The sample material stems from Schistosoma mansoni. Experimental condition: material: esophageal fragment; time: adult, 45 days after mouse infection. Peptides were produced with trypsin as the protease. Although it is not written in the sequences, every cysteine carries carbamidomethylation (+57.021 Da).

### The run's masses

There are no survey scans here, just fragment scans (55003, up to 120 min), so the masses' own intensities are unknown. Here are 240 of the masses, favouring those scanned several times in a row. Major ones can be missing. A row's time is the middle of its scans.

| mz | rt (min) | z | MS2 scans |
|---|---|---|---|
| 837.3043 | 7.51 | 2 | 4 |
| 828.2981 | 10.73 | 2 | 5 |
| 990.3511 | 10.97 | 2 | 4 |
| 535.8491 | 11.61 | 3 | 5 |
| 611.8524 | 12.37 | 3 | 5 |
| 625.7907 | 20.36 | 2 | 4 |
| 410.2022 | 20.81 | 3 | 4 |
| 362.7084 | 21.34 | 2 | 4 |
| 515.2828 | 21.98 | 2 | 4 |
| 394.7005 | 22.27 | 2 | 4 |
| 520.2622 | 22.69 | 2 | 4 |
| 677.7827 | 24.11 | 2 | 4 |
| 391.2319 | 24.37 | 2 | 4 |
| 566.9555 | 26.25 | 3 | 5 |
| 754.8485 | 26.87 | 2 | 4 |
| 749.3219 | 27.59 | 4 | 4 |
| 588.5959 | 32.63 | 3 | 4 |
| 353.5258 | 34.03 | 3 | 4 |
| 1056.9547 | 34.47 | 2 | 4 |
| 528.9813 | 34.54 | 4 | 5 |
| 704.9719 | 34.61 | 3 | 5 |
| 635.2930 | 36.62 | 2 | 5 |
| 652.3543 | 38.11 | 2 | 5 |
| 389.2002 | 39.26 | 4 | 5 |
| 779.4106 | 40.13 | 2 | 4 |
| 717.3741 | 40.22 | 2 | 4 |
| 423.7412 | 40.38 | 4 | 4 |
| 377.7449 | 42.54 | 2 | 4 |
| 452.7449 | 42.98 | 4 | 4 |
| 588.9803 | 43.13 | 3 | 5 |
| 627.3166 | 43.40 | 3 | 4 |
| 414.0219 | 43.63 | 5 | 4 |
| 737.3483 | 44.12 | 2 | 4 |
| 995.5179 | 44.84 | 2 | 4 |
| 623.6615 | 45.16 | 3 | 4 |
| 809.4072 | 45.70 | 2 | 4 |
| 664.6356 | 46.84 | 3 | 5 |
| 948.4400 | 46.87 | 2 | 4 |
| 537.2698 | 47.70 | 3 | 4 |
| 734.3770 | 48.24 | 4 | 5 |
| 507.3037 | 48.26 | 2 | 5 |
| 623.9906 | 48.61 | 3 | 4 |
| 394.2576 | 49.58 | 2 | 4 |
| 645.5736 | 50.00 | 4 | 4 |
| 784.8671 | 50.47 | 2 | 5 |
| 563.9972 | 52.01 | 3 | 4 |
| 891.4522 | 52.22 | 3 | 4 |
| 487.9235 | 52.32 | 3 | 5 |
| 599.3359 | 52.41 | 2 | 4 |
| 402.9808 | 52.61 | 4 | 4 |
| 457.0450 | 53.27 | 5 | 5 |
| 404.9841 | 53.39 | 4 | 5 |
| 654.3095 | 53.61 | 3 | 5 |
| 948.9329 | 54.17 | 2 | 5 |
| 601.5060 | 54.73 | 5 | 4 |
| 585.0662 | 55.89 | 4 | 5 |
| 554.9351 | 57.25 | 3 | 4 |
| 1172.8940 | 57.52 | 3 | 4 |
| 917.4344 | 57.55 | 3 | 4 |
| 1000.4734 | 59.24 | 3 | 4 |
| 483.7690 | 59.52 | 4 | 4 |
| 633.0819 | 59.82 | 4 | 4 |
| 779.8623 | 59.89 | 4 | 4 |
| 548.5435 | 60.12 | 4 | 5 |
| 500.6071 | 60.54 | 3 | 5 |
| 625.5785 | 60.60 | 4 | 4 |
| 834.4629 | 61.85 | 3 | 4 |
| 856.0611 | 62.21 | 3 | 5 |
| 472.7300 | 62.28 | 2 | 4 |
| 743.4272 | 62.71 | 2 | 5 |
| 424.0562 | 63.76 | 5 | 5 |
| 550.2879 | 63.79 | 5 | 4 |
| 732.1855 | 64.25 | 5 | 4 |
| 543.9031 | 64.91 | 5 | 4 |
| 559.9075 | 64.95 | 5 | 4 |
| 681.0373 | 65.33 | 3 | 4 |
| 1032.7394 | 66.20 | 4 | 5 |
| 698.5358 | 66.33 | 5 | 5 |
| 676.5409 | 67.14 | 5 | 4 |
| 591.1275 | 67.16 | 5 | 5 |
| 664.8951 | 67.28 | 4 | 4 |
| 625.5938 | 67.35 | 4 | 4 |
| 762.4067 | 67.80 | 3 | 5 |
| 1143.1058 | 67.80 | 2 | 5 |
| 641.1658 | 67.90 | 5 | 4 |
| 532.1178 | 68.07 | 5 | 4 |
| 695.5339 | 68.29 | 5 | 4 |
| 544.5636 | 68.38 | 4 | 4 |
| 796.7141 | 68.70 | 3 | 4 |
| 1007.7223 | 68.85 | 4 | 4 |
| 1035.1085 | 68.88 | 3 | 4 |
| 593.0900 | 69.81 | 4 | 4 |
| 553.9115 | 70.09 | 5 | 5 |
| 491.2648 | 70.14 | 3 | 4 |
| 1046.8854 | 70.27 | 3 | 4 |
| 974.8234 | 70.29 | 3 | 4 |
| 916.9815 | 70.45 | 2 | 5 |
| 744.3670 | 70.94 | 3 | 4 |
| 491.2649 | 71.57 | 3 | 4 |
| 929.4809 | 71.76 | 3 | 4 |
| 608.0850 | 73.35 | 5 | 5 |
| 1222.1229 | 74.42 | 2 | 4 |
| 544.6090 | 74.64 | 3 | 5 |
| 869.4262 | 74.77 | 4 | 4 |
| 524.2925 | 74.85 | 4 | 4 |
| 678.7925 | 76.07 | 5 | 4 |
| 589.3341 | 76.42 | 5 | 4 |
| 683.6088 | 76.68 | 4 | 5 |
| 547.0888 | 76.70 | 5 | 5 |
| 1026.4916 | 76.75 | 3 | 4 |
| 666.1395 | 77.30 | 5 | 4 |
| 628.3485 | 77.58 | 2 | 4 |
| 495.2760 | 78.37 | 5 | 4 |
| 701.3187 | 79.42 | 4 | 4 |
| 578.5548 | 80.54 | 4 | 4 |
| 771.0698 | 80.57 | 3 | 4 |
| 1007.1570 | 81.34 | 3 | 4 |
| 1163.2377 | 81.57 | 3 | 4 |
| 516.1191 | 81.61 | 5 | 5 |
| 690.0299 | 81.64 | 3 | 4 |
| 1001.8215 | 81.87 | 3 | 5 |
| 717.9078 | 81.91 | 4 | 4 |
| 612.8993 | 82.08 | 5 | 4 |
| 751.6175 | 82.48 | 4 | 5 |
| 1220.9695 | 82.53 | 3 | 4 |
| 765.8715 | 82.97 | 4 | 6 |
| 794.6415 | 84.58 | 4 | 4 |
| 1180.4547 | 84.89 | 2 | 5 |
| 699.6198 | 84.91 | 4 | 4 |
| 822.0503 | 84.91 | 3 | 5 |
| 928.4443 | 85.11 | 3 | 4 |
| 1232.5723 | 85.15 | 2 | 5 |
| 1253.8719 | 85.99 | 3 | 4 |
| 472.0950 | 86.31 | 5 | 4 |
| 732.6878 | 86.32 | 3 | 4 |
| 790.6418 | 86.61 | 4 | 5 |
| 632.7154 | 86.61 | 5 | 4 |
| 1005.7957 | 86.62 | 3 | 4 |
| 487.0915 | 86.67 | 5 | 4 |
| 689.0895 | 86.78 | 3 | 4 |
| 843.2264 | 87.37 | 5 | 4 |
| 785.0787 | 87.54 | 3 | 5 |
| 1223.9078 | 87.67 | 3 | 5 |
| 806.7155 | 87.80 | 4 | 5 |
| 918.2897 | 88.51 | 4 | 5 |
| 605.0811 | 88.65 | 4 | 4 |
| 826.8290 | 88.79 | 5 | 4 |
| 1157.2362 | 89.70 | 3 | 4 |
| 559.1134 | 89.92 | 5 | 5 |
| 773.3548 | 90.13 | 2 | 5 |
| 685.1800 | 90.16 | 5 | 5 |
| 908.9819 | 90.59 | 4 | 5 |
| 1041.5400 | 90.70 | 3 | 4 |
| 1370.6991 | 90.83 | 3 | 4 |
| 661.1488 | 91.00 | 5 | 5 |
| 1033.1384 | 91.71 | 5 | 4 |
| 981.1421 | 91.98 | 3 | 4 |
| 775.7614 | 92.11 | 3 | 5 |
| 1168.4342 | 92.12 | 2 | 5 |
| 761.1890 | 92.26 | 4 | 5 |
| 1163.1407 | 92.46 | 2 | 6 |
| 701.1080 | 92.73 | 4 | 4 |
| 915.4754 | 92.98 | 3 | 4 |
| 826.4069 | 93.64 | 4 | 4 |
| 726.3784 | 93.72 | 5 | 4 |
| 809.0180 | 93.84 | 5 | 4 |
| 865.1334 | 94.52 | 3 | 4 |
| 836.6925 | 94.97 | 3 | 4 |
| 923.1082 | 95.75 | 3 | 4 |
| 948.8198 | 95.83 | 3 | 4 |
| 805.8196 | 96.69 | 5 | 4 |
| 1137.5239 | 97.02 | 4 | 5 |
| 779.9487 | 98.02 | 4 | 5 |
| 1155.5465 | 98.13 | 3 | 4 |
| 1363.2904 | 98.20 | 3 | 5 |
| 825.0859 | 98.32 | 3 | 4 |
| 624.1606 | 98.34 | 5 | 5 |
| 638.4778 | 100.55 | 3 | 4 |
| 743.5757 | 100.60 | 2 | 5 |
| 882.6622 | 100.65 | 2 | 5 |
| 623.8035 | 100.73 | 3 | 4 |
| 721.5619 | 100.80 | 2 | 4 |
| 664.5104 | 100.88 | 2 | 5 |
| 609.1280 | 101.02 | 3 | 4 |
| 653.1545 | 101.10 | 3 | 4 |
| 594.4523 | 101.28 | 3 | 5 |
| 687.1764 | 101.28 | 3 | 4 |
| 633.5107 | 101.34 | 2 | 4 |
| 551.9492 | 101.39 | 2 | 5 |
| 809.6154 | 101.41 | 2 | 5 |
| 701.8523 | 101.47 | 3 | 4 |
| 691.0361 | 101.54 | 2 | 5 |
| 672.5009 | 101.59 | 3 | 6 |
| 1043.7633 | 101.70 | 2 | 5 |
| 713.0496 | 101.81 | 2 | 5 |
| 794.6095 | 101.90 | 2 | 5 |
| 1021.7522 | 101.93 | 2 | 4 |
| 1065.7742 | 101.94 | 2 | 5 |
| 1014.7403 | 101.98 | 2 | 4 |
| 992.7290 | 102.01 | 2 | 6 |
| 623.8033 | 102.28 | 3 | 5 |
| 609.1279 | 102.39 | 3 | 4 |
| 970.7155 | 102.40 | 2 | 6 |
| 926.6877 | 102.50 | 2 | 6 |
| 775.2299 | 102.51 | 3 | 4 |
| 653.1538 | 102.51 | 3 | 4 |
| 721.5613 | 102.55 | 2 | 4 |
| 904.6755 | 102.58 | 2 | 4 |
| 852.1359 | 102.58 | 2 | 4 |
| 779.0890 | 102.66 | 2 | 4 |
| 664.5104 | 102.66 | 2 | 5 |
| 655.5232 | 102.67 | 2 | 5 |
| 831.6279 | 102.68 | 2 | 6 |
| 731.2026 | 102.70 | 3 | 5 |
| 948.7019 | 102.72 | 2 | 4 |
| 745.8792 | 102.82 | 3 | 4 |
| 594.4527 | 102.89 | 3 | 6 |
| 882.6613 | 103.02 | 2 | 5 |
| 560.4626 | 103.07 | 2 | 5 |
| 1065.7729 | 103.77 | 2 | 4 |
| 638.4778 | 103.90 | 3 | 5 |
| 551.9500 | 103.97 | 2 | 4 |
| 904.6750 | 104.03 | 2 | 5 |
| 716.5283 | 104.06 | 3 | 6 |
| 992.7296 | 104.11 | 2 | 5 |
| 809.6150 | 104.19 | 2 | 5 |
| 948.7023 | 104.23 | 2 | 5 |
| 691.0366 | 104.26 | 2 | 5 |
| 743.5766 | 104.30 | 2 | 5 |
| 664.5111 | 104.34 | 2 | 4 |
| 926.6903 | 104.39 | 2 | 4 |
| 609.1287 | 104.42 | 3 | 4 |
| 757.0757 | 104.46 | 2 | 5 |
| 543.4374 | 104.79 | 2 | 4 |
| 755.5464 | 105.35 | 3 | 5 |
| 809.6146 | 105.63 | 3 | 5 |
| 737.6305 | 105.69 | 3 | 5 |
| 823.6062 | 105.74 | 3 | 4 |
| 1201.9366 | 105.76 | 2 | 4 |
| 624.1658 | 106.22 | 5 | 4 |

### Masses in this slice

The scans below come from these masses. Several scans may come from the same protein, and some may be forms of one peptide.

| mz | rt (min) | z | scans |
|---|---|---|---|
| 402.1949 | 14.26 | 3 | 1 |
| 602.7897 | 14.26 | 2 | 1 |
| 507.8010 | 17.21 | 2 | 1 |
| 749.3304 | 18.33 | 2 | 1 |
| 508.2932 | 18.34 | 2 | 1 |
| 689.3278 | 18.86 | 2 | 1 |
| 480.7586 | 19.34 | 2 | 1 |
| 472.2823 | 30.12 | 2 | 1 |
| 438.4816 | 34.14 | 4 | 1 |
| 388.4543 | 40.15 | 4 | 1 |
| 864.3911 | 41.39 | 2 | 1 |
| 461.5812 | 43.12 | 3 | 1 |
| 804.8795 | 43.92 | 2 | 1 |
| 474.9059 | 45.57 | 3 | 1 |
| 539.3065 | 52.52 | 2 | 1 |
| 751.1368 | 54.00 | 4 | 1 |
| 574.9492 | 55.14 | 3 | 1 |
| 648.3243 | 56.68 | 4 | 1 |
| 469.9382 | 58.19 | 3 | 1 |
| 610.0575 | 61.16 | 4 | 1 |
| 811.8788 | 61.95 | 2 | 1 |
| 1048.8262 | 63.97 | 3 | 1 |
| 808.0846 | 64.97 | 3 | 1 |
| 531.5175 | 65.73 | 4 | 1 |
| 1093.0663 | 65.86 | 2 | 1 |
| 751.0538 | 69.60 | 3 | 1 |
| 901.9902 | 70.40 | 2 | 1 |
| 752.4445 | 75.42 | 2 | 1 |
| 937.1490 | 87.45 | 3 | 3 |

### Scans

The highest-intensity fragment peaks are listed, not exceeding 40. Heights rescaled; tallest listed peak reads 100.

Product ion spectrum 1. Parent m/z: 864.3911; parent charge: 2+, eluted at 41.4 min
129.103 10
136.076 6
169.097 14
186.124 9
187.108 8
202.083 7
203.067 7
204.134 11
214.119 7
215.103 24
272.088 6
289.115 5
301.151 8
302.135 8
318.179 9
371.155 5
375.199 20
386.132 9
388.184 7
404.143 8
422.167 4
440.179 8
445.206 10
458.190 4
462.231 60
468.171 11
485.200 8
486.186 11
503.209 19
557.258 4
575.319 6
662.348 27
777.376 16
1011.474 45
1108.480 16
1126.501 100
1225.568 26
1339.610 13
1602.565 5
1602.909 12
Interpreted peaks:
y2	204.134
y3	318.179
y4	375.199
y5	462.231
y6	575.319
y7	662.348
y8	777.376
y10	1011.474
y11	1126.501
y12	1225.568
y13	1339.610
b2	215.103
b3	302.135
b5	503.209
y1-H2O	129.103
y2-H2O	186.124
y3-NH3	301.151
y5-NH3	445.206
b4-H2O	371.155
b5-H2O	485.200
b5-NH3	486.186
a2	187.108
SN internal	202.083
DS internal	203.067
NV internal	214.119
SSN internal	289.115
SSNV internal	388.184
DSSN internal	404.143
Interpretation: VDSSNVDFSDSISGNGK - 0.99

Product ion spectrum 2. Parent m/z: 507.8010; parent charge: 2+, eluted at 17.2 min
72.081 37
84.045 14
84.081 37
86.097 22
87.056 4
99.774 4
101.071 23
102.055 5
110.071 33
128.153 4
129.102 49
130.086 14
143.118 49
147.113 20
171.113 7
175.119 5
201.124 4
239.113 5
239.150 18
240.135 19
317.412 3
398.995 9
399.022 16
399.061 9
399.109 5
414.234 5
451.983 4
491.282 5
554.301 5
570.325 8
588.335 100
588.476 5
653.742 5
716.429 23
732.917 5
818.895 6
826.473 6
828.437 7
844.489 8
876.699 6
Interpreted peaks:
y1	147.113
y5	491.282
y6	588.335
y7	716.429
y8	844.489
b2	171.113
y1-H2O	129.102
y1-NH3	130.086
y6-H2O	570.325
y8-H2O	826.473
y8-NH3^2+	414.234
a2	143.118
SL internal	201.124
imm V	72.081
imm Q-NH3	84.045
imm K-NH3	84.081
imm L/I	86.097
imm Q	101.071
Interpretation: AVQKPGSSLK - 0.99

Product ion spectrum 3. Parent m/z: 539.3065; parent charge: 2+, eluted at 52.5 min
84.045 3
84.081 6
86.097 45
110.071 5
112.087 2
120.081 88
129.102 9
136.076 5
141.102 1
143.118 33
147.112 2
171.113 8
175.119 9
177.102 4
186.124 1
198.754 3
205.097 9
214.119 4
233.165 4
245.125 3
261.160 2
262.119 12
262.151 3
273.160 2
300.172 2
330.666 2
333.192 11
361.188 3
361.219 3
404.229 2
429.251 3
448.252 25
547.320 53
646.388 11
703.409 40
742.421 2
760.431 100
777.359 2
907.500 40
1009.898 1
Interpreted peaks:
y1	175.119
y2	262.151
y3	361.219
y4	448.252
y5	547.320
y6	646.388
y7	703.409
y8	760.431
y9	907.500
b2	171.113
y2-NH3	245.125
y8-H2O	742.421
b3-H2O	300.172
a2	143.118
FG-CO internal	177.102
FG internal	205.097
GGV internal	214.119
LF-CO internal	233.165
LF internal	261.160
FGG internal	262.119
FGGV internal	361.188
imm L/I	86.097
imm R-NH3	112.087
imm F	120.081
Interpretation: GLFGGVVSVSR - 0.99

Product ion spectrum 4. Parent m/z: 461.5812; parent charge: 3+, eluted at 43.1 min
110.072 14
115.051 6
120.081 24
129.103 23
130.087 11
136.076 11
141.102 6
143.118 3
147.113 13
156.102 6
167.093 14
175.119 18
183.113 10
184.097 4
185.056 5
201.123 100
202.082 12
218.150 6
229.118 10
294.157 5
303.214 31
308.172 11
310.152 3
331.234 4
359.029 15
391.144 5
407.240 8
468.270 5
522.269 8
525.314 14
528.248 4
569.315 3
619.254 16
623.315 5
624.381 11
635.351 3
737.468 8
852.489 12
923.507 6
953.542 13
Interpreted peaks:
y1	175.119
y4	468.270
y5	569.315
b3	310.152
imm H	110.072
imm F	120.081
Interpretation: TAHFPLFTGVHR - 0.90

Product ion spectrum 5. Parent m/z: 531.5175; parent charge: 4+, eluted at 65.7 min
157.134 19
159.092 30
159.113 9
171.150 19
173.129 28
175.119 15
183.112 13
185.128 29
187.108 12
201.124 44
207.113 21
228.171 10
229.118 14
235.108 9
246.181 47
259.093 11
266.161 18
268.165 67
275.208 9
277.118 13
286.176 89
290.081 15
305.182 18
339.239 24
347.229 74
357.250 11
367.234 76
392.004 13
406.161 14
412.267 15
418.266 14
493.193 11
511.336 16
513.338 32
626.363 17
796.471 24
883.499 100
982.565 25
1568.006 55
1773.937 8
Interpreted peaks:
y2	275.208
y3	412.267
y4	511.336
y5	626.363
y7	796.471
y7^3+	266.161
y8	883.499
y9	982.565
b2	201.124
b2-H2O	183.112
a2	173.129
VVS-H2O internal	268.165
VVS internal	286.176
FEE internal	406.161
SFEE internal	493.193
Interpretation: ISFEEFCEVVSGLDVHKK - 0.90

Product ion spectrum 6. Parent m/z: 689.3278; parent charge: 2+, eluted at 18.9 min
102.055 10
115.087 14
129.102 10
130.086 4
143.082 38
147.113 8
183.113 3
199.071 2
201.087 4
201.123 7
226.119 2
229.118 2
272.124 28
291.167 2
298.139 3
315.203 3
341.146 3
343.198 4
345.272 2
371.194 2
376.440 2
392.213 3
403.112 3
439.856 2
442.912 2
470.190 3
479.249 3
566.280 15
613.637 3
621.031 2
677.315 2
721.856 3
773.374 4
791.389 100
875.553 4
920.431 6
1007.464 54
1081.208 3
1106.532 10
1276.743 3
Interpreted peaks:
y1	147.113
y3	291.167
y4	392.213
y5	479.249
y6	566.280
y8	791.389
y9	920.431
y10	1007.464
y11	1106.532
b2	143.082
b3	272.124
b4	371.194
y1-H2O	129.102
y1-NH3	130.086
y7-NH3	677.315
y8-H2O	773.374
a2	115.087
a4	343.198
AE internal	201.087
EV-CO internal	201.123
PQ internal	226.119
EV internal	229.118
imm E	102.055
Interpretation: AAEVSEPQSSTSGK - 0.99

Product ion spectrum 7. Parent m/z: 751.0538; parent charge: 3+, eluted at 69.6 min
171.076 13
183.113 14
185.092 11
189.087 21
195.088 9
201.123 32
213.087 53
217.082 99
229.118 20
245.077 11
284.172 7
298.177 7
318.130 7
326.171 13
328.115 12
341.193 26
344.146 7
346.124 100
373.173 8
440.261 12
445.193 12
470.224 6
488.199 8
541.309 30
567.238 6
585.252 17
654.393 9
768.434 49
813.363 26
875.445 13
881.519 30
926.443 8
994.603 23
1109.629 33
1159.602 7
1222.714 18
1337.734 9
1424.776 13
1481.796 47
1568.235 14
Interpreted peaks:
y2	284.172
y3	341.193
y4	440.261
y5	541.309
y6	654.393
y7	768.434
y8	881.519
y9	994.603
y10	1109.629
y11	1222.714
y12	1337.734
y13	1424.776
y14	1481.796
b2	217.082
b3	346.124
b4	445.193
b3-H2O	328.115
a2	189.087
a3	318.130
TV-H2O internal	183.113
PD-CO internal	185.092
GH internal	195.088
TV internal	201.123
PD internal	213.087
EV internal	229.118
DE internal	245.077
EVP internal	326.171
DEV internal	344.146
DIGS internal	373.173
PDIGS internal	470.224
PDIGSD internal	585.252
Interpretation: TDEVPDIGSDLDLINITVGHK - 0.99

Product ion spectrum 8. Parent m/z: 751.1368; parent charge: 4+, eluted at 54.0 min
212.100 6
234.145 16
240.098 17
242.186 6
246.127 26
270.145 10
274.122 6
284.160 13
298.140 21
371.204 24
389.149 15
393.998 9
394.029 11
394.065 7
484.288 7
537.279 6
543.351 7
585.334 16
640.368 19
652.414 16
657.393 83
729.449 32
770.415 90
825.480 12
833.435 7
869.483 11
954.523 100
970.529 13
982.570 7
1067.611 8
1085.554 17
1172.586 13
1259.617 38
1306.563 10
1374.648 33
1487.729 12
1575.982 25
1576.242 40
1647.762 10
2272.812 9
Interpreted peaks:
y2	234.145
y3	371.204
y4	484.288
y5	585.334
y7	770.415
y8	869.483
y9	970.529
y10	1085.554
y11	1172.586
y12	1259.617
y13	1374.648
y14	1487.729
y15	1647.762
b2	242.186
b5	543.351
b6	657.393
b8	825.480
b9	954.523
b10	1067.611
b6-NH3	640.368
CL-CO internal	246.127
CL internal	274.122
PAE internal	298.140
CLD internal	389.149
Interpretation: KLSTINPAELSTVCLDSSDTVGQTLHSK - 0.99

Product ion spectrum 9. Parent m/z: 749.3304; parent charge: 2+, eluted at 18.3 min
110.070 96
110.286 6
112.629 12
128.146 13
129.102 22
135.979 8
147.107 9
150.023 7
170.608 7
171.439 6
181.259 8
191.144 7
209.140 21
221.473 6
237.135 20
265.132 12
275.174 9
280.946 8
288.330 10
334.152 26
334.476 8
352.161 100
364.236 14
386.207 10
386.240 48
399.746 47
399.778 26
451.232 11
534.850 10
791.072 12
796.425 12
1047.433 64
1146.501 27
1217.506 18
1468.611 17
Interpreted peaks:
y2	275.174
y9	1047.433
y10	1146.501
b3	352.161
b4	451.232
y1-H2O	129.102
y3-NH3	386.207
b3-H2O	334.152
VH-CO internal	209.140
VH internal	237.135
imm H	110.070
Interpretation: DVHVDDNANDQQK - 0.90

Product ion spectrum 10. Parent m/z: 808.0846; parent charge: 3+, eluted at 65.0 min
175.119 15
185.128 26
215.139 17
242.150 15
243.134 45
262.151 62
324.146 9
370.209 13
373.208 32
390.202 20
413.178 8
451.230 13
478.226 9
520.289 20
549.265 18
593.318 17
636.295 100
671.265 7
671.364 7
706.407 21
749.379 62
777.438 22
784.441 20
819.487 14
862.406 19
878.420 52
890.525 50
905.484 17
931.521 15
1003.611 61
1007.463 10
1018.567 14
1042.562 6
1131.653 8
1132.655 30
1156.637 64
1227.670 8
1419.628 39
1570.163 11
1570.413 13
Interpreted peaks:
y1	175.119
y2	262.151
y4	478.226
y5	549.265
y6	636.295
y7	749.379
y8	878.420
y9	1007.463
y13	1419.628
b2	185.128
b7	777.438
b8	890.525
b9	1003.611
WH internal	324.146
PSNN internal	413.178
PSNNEE internal	671.265
Interpretation: ALLGVWHILPSNNEEISATDSR - 0.99
Further peaks fit a co-eluting peptide: LEFAPQFIQGLPEK/2 at m/z 808.94, with b2 243.134, y3 373.208, b3 390.202, y8 931.521, y10 1156.637, y11 1227.670

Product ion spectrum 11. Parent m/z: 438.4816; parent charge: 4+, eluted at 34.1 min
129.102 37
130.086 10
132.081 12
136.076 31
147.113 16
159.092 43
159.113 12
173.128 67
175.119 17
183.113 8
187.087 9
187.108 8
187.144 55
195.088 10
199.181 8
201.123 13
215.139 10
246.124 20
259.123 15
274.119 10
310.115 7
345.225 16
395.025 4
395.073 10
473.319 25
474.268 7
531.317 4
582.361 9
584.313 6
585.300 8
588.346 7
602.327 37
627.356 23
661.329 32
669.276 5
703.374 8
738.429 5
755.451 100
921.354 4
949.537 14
Interpreted peaks:
y1	147.113
y6	755.451
y8	949.537
b2	187.108
y1-H2O	129.102
y1-NH3	130.086
y6-NH3	738.429
a2	159.113
DGH internal	310.115
imm W	159.092
Interpretation: VSISNWDGHPNQLRK - 0.90

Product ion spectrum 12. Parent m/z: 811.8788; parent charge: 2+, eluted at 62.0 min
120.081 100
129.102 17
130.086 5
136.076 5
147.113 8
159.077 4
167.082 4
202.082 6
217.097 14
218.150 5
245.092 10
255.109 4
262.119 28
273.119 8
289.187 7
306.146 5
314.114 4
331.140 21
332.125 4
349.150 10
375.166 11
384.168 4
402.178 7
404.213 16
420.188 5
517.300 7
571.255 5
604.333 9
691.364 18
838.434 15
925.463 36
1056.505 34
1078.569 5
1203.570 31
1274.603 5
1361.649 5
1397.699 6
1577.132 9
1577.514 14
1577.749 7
Interpreted peaks:
y1	147.113
y2	218.150
y3	289.187
y4	404.213
y5	517.300
y6	604.333
y7	691.364
y8	838.434
y9	925.463
y10	1056.505
y11	1203.570
y12	1274.603
y13	1361.649
b2	262.119
b3	349.150
b4	420.188
y1-H2O	129.102
y1-NH3	130.086
b2-NH3	245.092
b3-H2O	331.140
b3-NH3	332.125
b4-H2O	402.178
SA internal	159.077
NS internal	202.082
NSA-H2O internal	255.109
NSA internal	273.119
SAF internal	306.146
imm F	120.081
Interpretation: FNSAFMSFSSIDAAK - 0.99

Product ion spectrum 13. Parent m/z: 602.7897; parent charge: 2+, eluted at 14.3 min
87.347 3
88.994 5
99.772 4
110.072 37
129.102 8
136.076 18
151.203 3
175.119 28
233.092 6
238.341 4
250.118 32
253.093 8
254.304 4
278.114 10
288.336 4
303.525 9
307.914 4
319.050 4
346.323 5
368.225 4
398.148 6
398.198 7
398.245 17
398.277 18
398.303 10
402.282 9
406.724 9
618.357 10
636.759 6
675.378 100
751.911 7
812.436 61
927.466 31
Interpreted peaks:
y1	175.119
y3	402.282
y5	618.357
y6	675.378
y7	812.436
y7^2+	406.724
y8	927.466
b2	278.114
a2	250.118
DH internal	253.093
imm H	110.072
imm Y	136.076
Interpretation: NYDHGSEVKR - 0.99

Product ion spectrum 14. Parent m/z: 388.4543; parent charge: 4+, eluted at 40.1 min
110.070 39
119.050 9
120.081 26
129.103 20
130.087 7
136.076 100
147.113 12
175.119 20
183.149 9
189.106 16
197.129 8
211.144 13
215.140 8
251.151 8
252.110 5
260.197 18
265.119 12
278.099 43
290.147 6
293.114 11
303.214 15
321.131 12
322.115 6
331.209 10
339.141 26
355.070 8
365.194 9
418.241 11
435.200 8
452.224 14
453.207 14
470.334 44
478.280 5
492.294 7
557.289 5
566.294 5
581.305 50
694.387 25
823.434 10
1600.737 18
Interpreted peaks:
y1	147.113
y2	303.214
y3	418.241
y4	581.305
y5	694.387
y6	823.434
b3	339.141
b4	452.224
y1-H2O	129.103
y1-NH3	130.087
b3-H2O	321.131
b3-NH3	322.115
b4-NH3	435.200
HL internal	251.151
NH internal	252.110
YE-CO internal	265.119
YE internal	293.114
NHL internal	365.194
NHLI internal	478.280
imm H	110.070
imm Y	136.076
Interpretation: SNHLIYEIYDRK - 0.99

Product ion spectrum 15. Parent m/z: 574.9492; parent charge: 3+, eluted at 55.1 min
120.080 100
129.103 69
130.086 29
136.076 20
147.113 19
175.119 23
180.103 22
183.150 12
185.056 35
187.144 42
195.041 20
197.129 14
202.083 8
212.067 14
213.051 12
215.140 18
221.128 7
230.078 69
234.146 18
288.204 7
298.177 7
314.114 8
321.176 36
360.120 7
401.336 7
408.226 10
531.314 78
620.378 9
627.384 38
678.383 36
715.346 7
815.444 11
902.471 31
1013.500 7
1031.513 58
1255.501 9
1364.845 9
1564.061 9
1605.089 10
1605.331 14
Interpreted peaks:
y1	147.113
y2	234.146
y3	321.176
y5	531.314
y6	678.383
y7	815.444
y7^2+	408.226
y8	902.471
y9	1031.513
b2	230.078
y1-H2O	129.103
y1-NH3	130.086
y9-H2O	1013.500
b2-H2O	212.067
b2-NH3	213.051
b3-NH3	360.120
a2	202.083
TI-CO internal	187.144
TI-H2O internal	197.129
TI internal	215.140
PIS internal	298.177
imm F	120.080
Interpretation: DNFTTIESHFPISSK - 0.99

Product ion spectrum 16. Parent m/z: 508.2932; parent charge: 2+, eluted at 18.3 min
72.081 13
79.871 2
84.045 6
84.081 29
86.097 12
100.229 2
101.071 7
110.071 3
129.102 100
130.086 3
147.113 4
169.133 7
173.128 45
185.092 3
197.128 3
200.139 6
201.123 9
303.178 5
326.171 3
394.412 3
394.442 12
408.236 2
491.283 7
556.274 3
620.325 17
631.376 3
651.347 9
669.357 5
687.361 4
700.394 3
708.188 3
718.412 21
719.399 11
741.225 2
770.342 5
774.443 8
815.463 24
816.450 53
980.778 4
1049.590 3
Interpreted peaks:
y1	147.113
y5	491.283
y6	620.325
y7	719.399
y8	816.450
b2	200.139
y1-H2O	129.102
y1-NH3	130.086
PVE internal	326.171
imm V	72.081
imm E-H2O	84.045
imm K-NH3	84.081
imm L/I	86.097
Interpretation: AKPVELGSSK - 0.99

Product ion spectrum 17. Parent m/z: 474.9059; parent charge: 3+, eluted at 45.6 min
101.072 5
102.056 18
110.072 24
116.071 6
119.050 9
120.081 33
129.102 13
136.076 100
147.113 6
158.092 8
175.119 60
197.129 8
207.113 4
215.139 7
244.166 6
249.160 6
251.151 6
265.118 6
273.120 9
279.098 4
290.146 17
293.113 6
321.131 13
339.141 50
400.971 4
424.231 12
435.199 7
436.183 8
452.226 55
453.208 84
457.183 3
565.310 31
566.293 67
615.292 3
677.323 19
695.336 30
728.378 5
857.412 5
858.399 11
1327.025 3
Relative to scan 14, the neutral mass is about 128.09 Da lighter. The peaks in common include scan 14's b3 and b4. Moved by the same mass: that scan's y2 to 175.119 (y1 here), y3 to 290.146 (y2 here), y4 to 453.208 (y3 here), y5 to 566.293 (y4 here), y6 to 695.336 (y5 here).
Interpreted peaks:
y1	175.119
y2	290.146
y3	453.208
y4	566.293
y5	695.336
y6	858.399
b3	339.141
b4	452.226
b5	565.310
b6	728.378
b7	857.412
y1-NH3	158.092
y2-NH3	273.120
y3-NH3	436.183
y5-H2O	677.323
b3-H2O	321.131
b4-NH3	435.199
a4	424.231
HL internal	251.151
YE-CO internal	265.118
YD internal	279.098
YE internal	293.113
imm E	102.056
imm H	110.072
imm Y	136.076
Interpretation: SNHLIYEIYDR - 0.99

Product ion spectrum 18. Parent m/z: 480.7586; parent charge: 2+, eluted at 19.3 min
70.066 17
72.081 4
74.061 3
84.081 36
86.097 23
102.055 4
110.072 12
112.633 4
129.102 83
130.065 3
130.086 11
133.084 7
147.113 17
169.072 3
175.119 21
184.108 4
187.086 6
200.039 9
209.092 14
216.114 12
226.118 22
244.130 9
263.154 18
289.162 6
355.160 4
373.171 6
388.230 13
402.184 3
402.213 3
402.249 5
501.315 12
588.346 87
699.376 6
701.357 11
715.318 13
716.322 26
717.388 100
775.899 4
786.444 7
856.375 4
Interpreted peaks:
y1	175.119
y2	289.162
y3	388.230
y4	501.315
y5	588.346
y6	717.388
b2	244.130
b3	373.171
y6-H2O	699.376
b2-H2O	226.118
b3-H2O	355.160
imm V	72.081
imm K-NH3	84.081
imm L/I	86.097
imm E	102.055
Interpretation: DKESLVNR - 0.99

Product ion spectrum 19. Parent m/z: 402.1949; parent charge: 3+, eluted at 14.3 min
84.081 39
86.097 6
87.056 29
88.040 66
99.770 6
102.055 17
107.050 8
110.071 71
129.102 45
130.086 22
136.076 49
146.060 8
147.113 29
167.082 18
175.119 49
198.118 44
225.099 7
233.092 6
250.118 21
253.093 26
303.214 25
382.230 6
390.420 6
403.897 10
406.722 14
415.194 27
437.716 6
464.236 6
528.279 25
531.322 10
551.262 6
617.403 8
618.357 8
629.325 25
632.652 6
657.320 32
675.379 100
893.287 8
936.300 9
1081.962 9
Same neutral mass as scan 13, at another charge and at about the same time. Recurring here: that scan's y1, y5, y6 and y7^2+.
Interpreted peaks:
y1	175.119
y2	303.214
y4	531.322
y5	618.357
y6	675.379
y7^2+	406.722
y8^2+	464.236
a1	87.056
a2	250.118
DH-CO internal	225.099
DH internal	253.093
imm K-NH3	84.081
imm D	88.040
imm E	102.055
imm H	110.071
imm Y	136.076
Interpretation: NYDHGSEVKR - 0.99

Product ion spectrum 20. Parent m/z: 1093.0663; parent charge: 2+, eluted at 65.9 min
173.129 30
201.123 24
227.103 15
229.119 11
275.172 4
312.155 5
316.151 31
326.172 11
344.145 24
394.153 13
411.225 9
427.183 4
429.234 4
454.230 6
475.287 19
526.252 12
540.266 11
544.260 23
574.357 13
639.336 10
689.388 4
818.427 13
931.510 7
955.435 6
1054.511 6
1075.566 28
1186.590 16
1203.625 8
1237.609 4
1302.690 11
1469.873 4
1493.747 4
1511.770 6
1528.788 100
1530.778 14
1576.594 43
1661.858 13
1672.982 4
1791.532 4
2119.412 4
Interpreted peaks:
y2	275.172
y4	475.287
y5	574.357
y6	689.388
y7	818.427
y8	931.510
y10	1075.566
y11	1203.625
y12	1302.690
y14	1528.788
b2	201.123
b3	316.151
b4	429.234
b5	544.260
y11-NH3	1186.590
y14-NH3	1511.770
b4-H2O	411.225
b5-H2O	526.252
b6-H2O	639.336
a2	173.129
PE internal	227.103
DL internal	229.119
DLP internal	326.172
DLD internal	344.145
PEVQ internal	454.230
Interpretation: TVDLDLPEVQGSIEDVSIQK - 0.99

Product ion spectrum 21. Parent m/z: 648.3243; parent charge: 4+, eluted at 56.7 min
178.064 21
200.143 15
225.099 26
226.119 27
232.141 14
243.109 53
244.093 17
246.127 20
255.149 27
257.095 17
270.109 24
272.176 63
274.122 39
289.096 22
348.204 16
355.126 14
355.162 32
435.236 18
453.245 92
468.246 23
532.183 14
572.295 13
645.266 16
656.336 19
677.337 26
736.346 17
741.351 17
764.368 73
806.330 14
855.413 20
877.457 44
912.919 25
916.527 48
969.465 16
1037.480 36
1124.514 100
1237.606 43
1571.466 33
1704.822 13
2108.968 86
Interpreted peaks:
y2	243.109
y4	453.245
y6	677.337
y7	764.368
y8	877.457
y9	1037.480
y10	1124.514
y11	1237.606
y15	1704.822
b2	274.122
b5	645.266
y2-H2O	225.099
y4-H2O	435.236
y5-H2O	572.295
a2	246.127
PQ internal	226.119
NE internal	244.093
CQ internal	289.096
HPI internal	348.204
PQE internal	355.162
PQEL internal	468.246
CQNE internal	532.183
Interpretation: ICQNELKPQELLSCLSSHPIHS - 0.99

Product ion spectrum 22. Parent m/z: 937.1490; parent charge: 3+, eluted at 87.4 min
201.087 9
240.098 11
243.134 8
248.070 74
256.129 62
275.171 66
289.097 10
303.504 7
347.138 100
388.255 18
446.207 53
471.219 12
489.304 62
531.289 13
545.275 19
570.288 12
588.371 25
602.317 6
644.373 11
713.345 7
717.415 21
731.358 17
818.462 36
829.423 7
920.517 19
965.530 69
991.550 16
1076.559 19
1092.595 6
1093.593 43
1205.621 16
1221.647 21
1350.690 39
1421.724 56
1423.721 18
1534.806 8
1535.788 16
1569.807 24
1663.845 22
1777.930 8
Interpreted peaks:
y3	275.171
y4	388.255
y5	489.304
y6	588.371
y7	717.415
y8	818.462
y9	965.530
y10	1093.593
y11	1221.647
y12	1350.690
y13	1421.724
y14	1534.806
y15	1663.845
b2	248.070
b3	347.138
b4	446.207
b5	545.275
y10-NH3	1076.559
y11-H2O^2+	602.317
AE internal	201.087
IE internal	243.134
Interpretation: SCVVVSGATTAIEIAEQQFTEVTIGAK - 0.99

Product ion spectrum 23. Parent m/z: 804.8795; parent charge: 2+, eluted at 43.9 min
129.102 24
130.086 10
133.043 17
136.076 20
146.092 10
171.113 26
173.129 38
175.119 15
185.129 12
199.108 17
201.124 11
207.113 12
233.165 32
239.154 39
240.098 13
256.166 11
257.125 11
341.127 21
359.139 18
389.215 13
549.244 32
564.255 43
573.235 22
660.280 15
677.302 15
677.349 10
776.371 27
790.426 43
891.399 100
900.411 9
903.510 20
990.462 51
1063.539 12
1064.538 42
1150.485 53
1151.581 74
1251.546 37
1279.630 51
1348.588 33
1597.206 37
Interpreted peaks:
y3	389.215
y4	549.244
y5	677.302
y6	776.371
y7	891.399
y8	990.462
y9	1150.485
y10	1251.546
y11	1348.588
y1-H2O	129.102
y1-NH3	130.086
y5-NH3	660.280
a2	233.165
PTC-H2O internal	341.127
PTC internal	359.139
PTCVD internal	573.235
imm C(cam)	133.043
Interpretation: LFPTCVDVQCNQK - 0.99

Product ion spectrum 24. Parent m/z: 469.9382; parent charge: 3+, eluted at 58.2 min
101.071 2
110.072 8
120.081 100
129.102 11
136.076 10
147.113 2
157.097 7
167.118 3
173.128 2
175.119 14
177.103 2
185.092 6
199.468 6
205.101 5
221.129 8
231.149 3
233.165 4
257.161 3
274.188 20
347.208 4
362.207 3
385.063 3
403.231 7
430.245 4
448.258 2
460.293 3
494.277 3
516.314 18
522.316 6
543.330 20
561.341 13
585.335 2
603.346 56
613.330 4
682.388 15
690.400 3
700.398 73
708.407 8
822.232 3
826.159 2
Interpreted peaks:
y1	175.119
y2	274.188
y3	403.231
y4	516.314
y5	603.346
y6	700.398
b3	347.208
b4	460.293
b5	561.341
b6	708.407
y2-NH3	257.161
y5-H2O	585.335
y6-H2O	682.388
b5-H2O	543.330
b6-H2O	690.400
PS-CO internal	157.097
PS internal	185.092
FLT internal	362.207
imm F	120.081
Interpretation: KAFLTFPSLEVR - 0.99

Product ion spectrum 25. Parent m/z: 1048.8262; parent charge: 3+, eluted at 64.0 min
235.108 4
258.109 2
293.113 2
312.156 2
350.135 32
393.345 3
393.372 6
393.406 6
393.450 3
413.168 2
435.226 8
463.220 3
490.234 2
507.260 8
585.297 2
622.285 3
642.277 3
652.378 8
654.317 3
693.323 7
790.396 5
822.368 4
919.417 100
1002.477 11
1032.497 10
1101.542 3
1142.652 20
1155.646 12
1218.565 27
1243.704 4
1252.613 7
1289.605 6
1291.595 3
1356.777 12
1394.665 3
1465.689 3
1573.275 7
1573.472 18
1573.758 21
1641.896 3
Interpreted peaks:
y4	507.260
y5	622.285
y6	693.323
y7	822.368
y8	919.417
y9	1032.497
y11	1218.565
y12	1289.605
b2	235.108
b3	350.135
b4	463.220
b11	1252.613
y4-NH3	490.234
a4	435.226
EAG internal	258.109
YE internal	293.113
PDV internal	312.156
PEAD internal	413.168
PEADQT internal	642.277
Interpretation: YADLPWIAHGQPDVYEAGELPEADQTMK - 0.90

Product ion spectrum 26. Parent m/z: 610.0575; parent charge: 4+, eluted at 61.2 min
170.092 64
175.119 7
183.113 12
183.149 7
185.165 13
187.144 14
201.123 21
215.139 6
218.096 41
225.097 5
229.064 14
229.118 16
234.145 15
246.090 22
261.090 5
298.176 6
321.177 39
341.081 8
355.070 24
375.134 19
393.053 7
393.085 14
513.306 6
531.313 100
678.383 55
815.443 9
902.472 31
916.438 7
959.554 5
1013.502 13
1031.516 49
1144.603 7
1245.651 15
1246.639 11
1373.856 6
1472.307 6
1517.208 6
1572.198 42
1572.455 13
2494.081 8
Compared with scan 15, this peptide measures about 714.38 Da heavier. The peaks in common include that scan's y2, y3, y5, y6, y7, y8 and y9.
Interpreted peaks:
y2	234.145
y3	321.177
y5	531.313
y6	678.383
y7	815.443
y8	902.472
y9	1031.516
y10	1144.603
y11	1245.651
b2	246.090
b3	375.134
y5-H2O	513.306
y9-H2O	1013.502
b2-NH3	229.064
a2	218.096
IS-H2O internal	183.113
TI-CO internal	187.144
IS internal	201.123
TI internal	215.139
SH internal	225.097
EV internal	229.118
ME internal	261.090
PIS internal	298.176
Interpretation: NMEVIKDNFTTIESHFPISSK - 0.99

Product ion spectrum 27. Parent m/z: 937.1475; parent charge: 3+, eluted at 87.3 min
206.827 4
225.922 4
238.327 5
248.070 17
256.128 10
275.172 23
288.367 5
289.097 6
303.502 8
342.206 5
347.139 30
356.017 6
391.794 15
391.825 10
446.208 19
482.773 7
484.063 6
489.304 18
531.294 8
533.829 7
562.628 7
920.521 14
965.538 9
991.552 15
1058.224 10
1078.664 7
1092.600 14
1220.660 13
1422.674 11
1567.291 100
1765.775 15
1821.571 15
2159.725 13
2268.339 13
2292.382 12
The same precursor as scan 22 and at about the same time. Recurring here: scan 22's b2, b3, b4, y3, y5 and y9.
Interpreted peaks:
y3	275.172
y5	489.304
y9	965.538
b2	248.070
b3	347.139
b4	446.208
Interpretation: SCVVVSGATTAIEIAEQQFTEVTIGAK - 0.60

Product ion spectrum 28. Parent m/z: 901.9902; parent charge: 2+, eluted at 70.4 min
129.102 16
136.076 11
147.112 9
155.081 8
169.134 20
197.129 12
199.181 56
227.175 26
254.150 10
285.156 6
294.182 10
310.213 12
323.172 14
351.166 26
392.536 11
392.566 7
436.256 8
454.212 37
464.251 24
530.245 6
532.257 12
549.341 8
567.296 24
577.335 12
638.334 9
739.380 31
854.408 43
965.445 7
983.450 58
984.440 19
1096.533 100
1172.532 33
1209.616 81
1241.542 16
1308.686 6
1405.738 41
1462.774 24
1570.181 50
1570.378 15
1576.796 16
Interpreted peaks:
y1	147.112
y2	294.182
y3	454.212
y4	567.296
y5	638.334
y6	739.380
y7	854.408
y8	983.450
y9	1096.533
y10	1209.616
y11	1308.686
y12	1405.738
y14	1576.796
b2	227.175
y1-H2O	129.102
y8-H2O	965.445
b6-NH3	577.335
a2	199.181
GP internal	155.081
PV-CO internal	169.134
PV internal	197.129
GPV internal	254.150
ING internal	285.156
PVL internal	310.213
Interpretation: IINGPVLIEDTALCFK - 0.99

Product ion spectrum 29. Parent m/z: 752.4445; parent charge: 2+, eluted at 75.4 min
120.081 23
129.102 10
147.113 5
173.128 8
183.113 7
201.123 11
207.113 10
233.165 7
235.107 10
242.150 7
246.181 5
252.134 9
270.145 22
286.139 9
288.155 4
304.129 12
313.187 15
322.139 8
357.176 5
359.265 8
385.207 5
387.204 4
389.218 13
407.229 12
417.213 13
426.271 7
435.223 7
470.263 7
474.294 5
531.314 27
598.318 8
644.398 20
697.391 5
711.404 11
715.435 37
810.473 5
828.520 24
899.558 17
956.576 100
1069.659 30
Interpreted peaks: nothing assigned
Interpretation: unknown

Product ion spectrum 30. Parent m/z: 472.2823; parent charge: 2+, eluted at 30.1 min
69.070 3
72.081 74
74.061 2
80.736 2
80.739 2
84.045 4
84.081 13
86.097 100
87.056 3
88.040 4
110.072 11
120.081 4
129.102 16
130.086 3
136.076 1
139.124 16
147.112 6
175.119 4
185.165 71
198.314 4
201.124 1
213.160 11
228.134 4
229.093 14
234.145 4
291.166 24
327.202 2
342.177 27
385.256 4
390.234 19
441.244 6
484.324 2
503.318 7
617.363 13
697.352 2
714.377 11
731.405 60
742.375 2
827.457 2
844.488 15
Interpreted peaks:
y1	147.112
y2	234.145
y3	291.166
y4	390.234
y5	503.318
y6	617.363
y7	731.405
y8	844.488
b2	213.160
b3	327.202
b4	441.244
y1-H2O	129.102
y1-NH3	130.086
y7-NH3	714.377
y8-NH3	827.457
a2	185.165
IN internal	228.134
NN internal	229.093
INN internal	342.177
imm V	72.081
imm K-NH3	84.081
imm L/I	86.097
imm N	87.056
Interpretation: VINNLVGSK - 0.99

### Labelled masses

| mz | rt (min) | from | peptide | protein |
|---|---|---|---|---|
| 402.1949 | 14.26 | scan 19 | NYDHGSEVKR | Glycerol-3-phosphate dehydrogenase [NAD(+)] (A0A3Q0KSF8) |
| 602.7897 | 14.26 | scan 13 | NYDHGSEVKR | Glycerol-3-phosphate dehydrogenase [NAD(+)] (A0A3Q0KSF8) |
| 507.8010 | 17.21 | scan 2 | AVQKPGSSLK | RRM domain-containing protein (A0A5K4EZF5) |
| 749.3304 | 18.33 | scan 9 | DVHVDDNANDQQK | RRM domain-containing protein (A0A5K4EZF5) |
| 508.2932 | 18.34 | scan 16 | AKPVELGSSK | RRM domain-containing protein (A0A5K4EZF5) |
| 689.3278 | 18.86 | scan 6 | AAEVSEPQSSTSGK | RRM domain-containing protein (A0A5K4EZF5) |
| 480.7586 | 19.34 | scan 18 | DKESLVNR | Putative dynactin subunit (A0A3Q0KGS9) |
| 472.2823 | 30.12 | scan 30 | VINNLVGSK | RRM domain-containing protein (A0A5K4EZF5) |
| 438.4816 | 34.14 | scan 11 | VSISNWDGHPNQLRK | RRM domain-containing protein (A0A5K4EZF5) |
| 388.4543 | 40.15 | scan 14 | SNHLIYEIYDRK | Putative dynactin subunit (A0A3Q0KGS9) |
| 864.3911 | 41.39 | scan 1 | VDSSNVDFSDSISGNGK | Putative dynactin subunit (A0A3Q0KGS9) |
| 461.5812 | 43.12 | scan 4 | TAHFPLFTGVHR | Glycerol-3-phosphate dehydrogenase [NAD(+)] (A0A3Q0KSF8) |
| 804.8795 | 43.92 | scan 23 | LFPTCVDVQCNQK | RRM domain-containing protein (A0A5K4EZF5) |
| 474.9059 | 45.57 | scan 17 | SNHLIYEIYDR | Putative dynactin subunit (A0A3Q0KGS9) |
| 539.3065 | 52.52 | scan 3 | GLFGGVVSVSR | RRM domain-containing protein (A0A5K4EZF5) |
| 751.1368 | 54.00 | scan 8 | KLSTINPAELSTVCLDSSDTVGQTLHSK | Putative dynactin subunit (A0A3Q0KGS9) |
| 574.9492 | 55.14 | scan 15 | DNFTTIESHFPISSK | Putative dynactin subunit (A0A3Q0KGS9) |
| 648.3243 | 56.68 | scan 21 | ICQNELKPQELLSCLSSHPIHS | Glycerol-3-phosphate dehydrogenase [NAD(+)] (A0A3Q0KSF8) |
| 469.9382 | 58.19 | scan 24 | KAFLTFPSLEVR | RRM domain-containing protein (A0A5K4EZF5) |
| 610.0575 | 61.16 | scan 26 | NMEVIKDNFTTIESHFPISSK | Putative dynactin subunit (A0A3Q0KGS9) |
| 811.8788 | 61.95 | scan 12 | FNSAFMSFSSIDAAK | RRM domain-containing protein (A0A5K4EZF5) |
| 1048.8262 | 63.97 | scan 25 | YADLPWIAHGQPDVYEAGELPEADQTMK | Putative dynactin subunit (A0A3Q0KGS9) |
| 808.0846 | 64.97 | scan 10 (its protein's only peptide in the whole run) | ALLGVWHILPSNNEEISATDSR | Lysophosphatidylserine lipase ABHD12 (G4LUH2) (rests on one peptide) |
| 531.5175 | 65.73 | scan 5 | ISFEEFCEVVSGLDVHKK | Putative calcineurin B (G4VPT6) |
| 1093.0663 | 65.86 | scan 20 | TVDLDLPEVQGSIEDVSIQK | Inosine triphosphate pyrophosphatase (A0A3Q0KGU1) |
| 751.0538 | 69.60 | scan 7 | TDEVPDIGSDLDLINITVGHK | Glycerol-3-phosphate dehydrogenase [NAD(+)] (A0A3Q0KSF8) |
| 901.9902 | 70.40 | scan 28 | IINGPVLIEDTALCFK | Inosine triphosphate pyrophosphatase (A0A3Q0KGU1) |
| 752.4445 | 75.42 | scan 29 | unknown | - |
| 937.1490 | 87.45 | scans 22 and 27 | SCVVVSGATTAIEIAEQQFTEVTIGAK | Glycerol-3-phosphate dehydrogenase [NAD(+)] (A0A3Q0KSF8) |

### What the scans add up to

- Scans 1, 8, 14, 15, 17, 18, 25 and 26: 8 peptides of Putative dynactin subunit (A0A3Q0KGS9). These scans cover residues 7-34, 65-81, 96-103, 148-175, 196-207 and 376-396 of its 396 residues.
- Scans 2, 3, 6, 9, 11, 12, 16, 23, 24 and 30: 10 peptides of RRM domain-containing protein (A0A5K4EZF5). These scans cover residues 163-181, 197-210, 327-341, 377-404, 407-418, 462-472, 514-526 and 535-544 of its 693 residues.
- Scans 4, 7, 13, 19, 21 and 22: 5 peptides of Glycerol-3-phosphate dehydrogenase [NAD(+)] (A0A3Q0KSF8). These scans cover residues 143-179, 270-290 and 331-364 of its 364 residues. Scan 27 may belong here too.
- Scans 20 and 28: 2 peptides of Inosine triphosphate pyrophosphatase (A0A3Q0KGU1). These scans cover residues 32-51 and 58-73 of its 189 residues.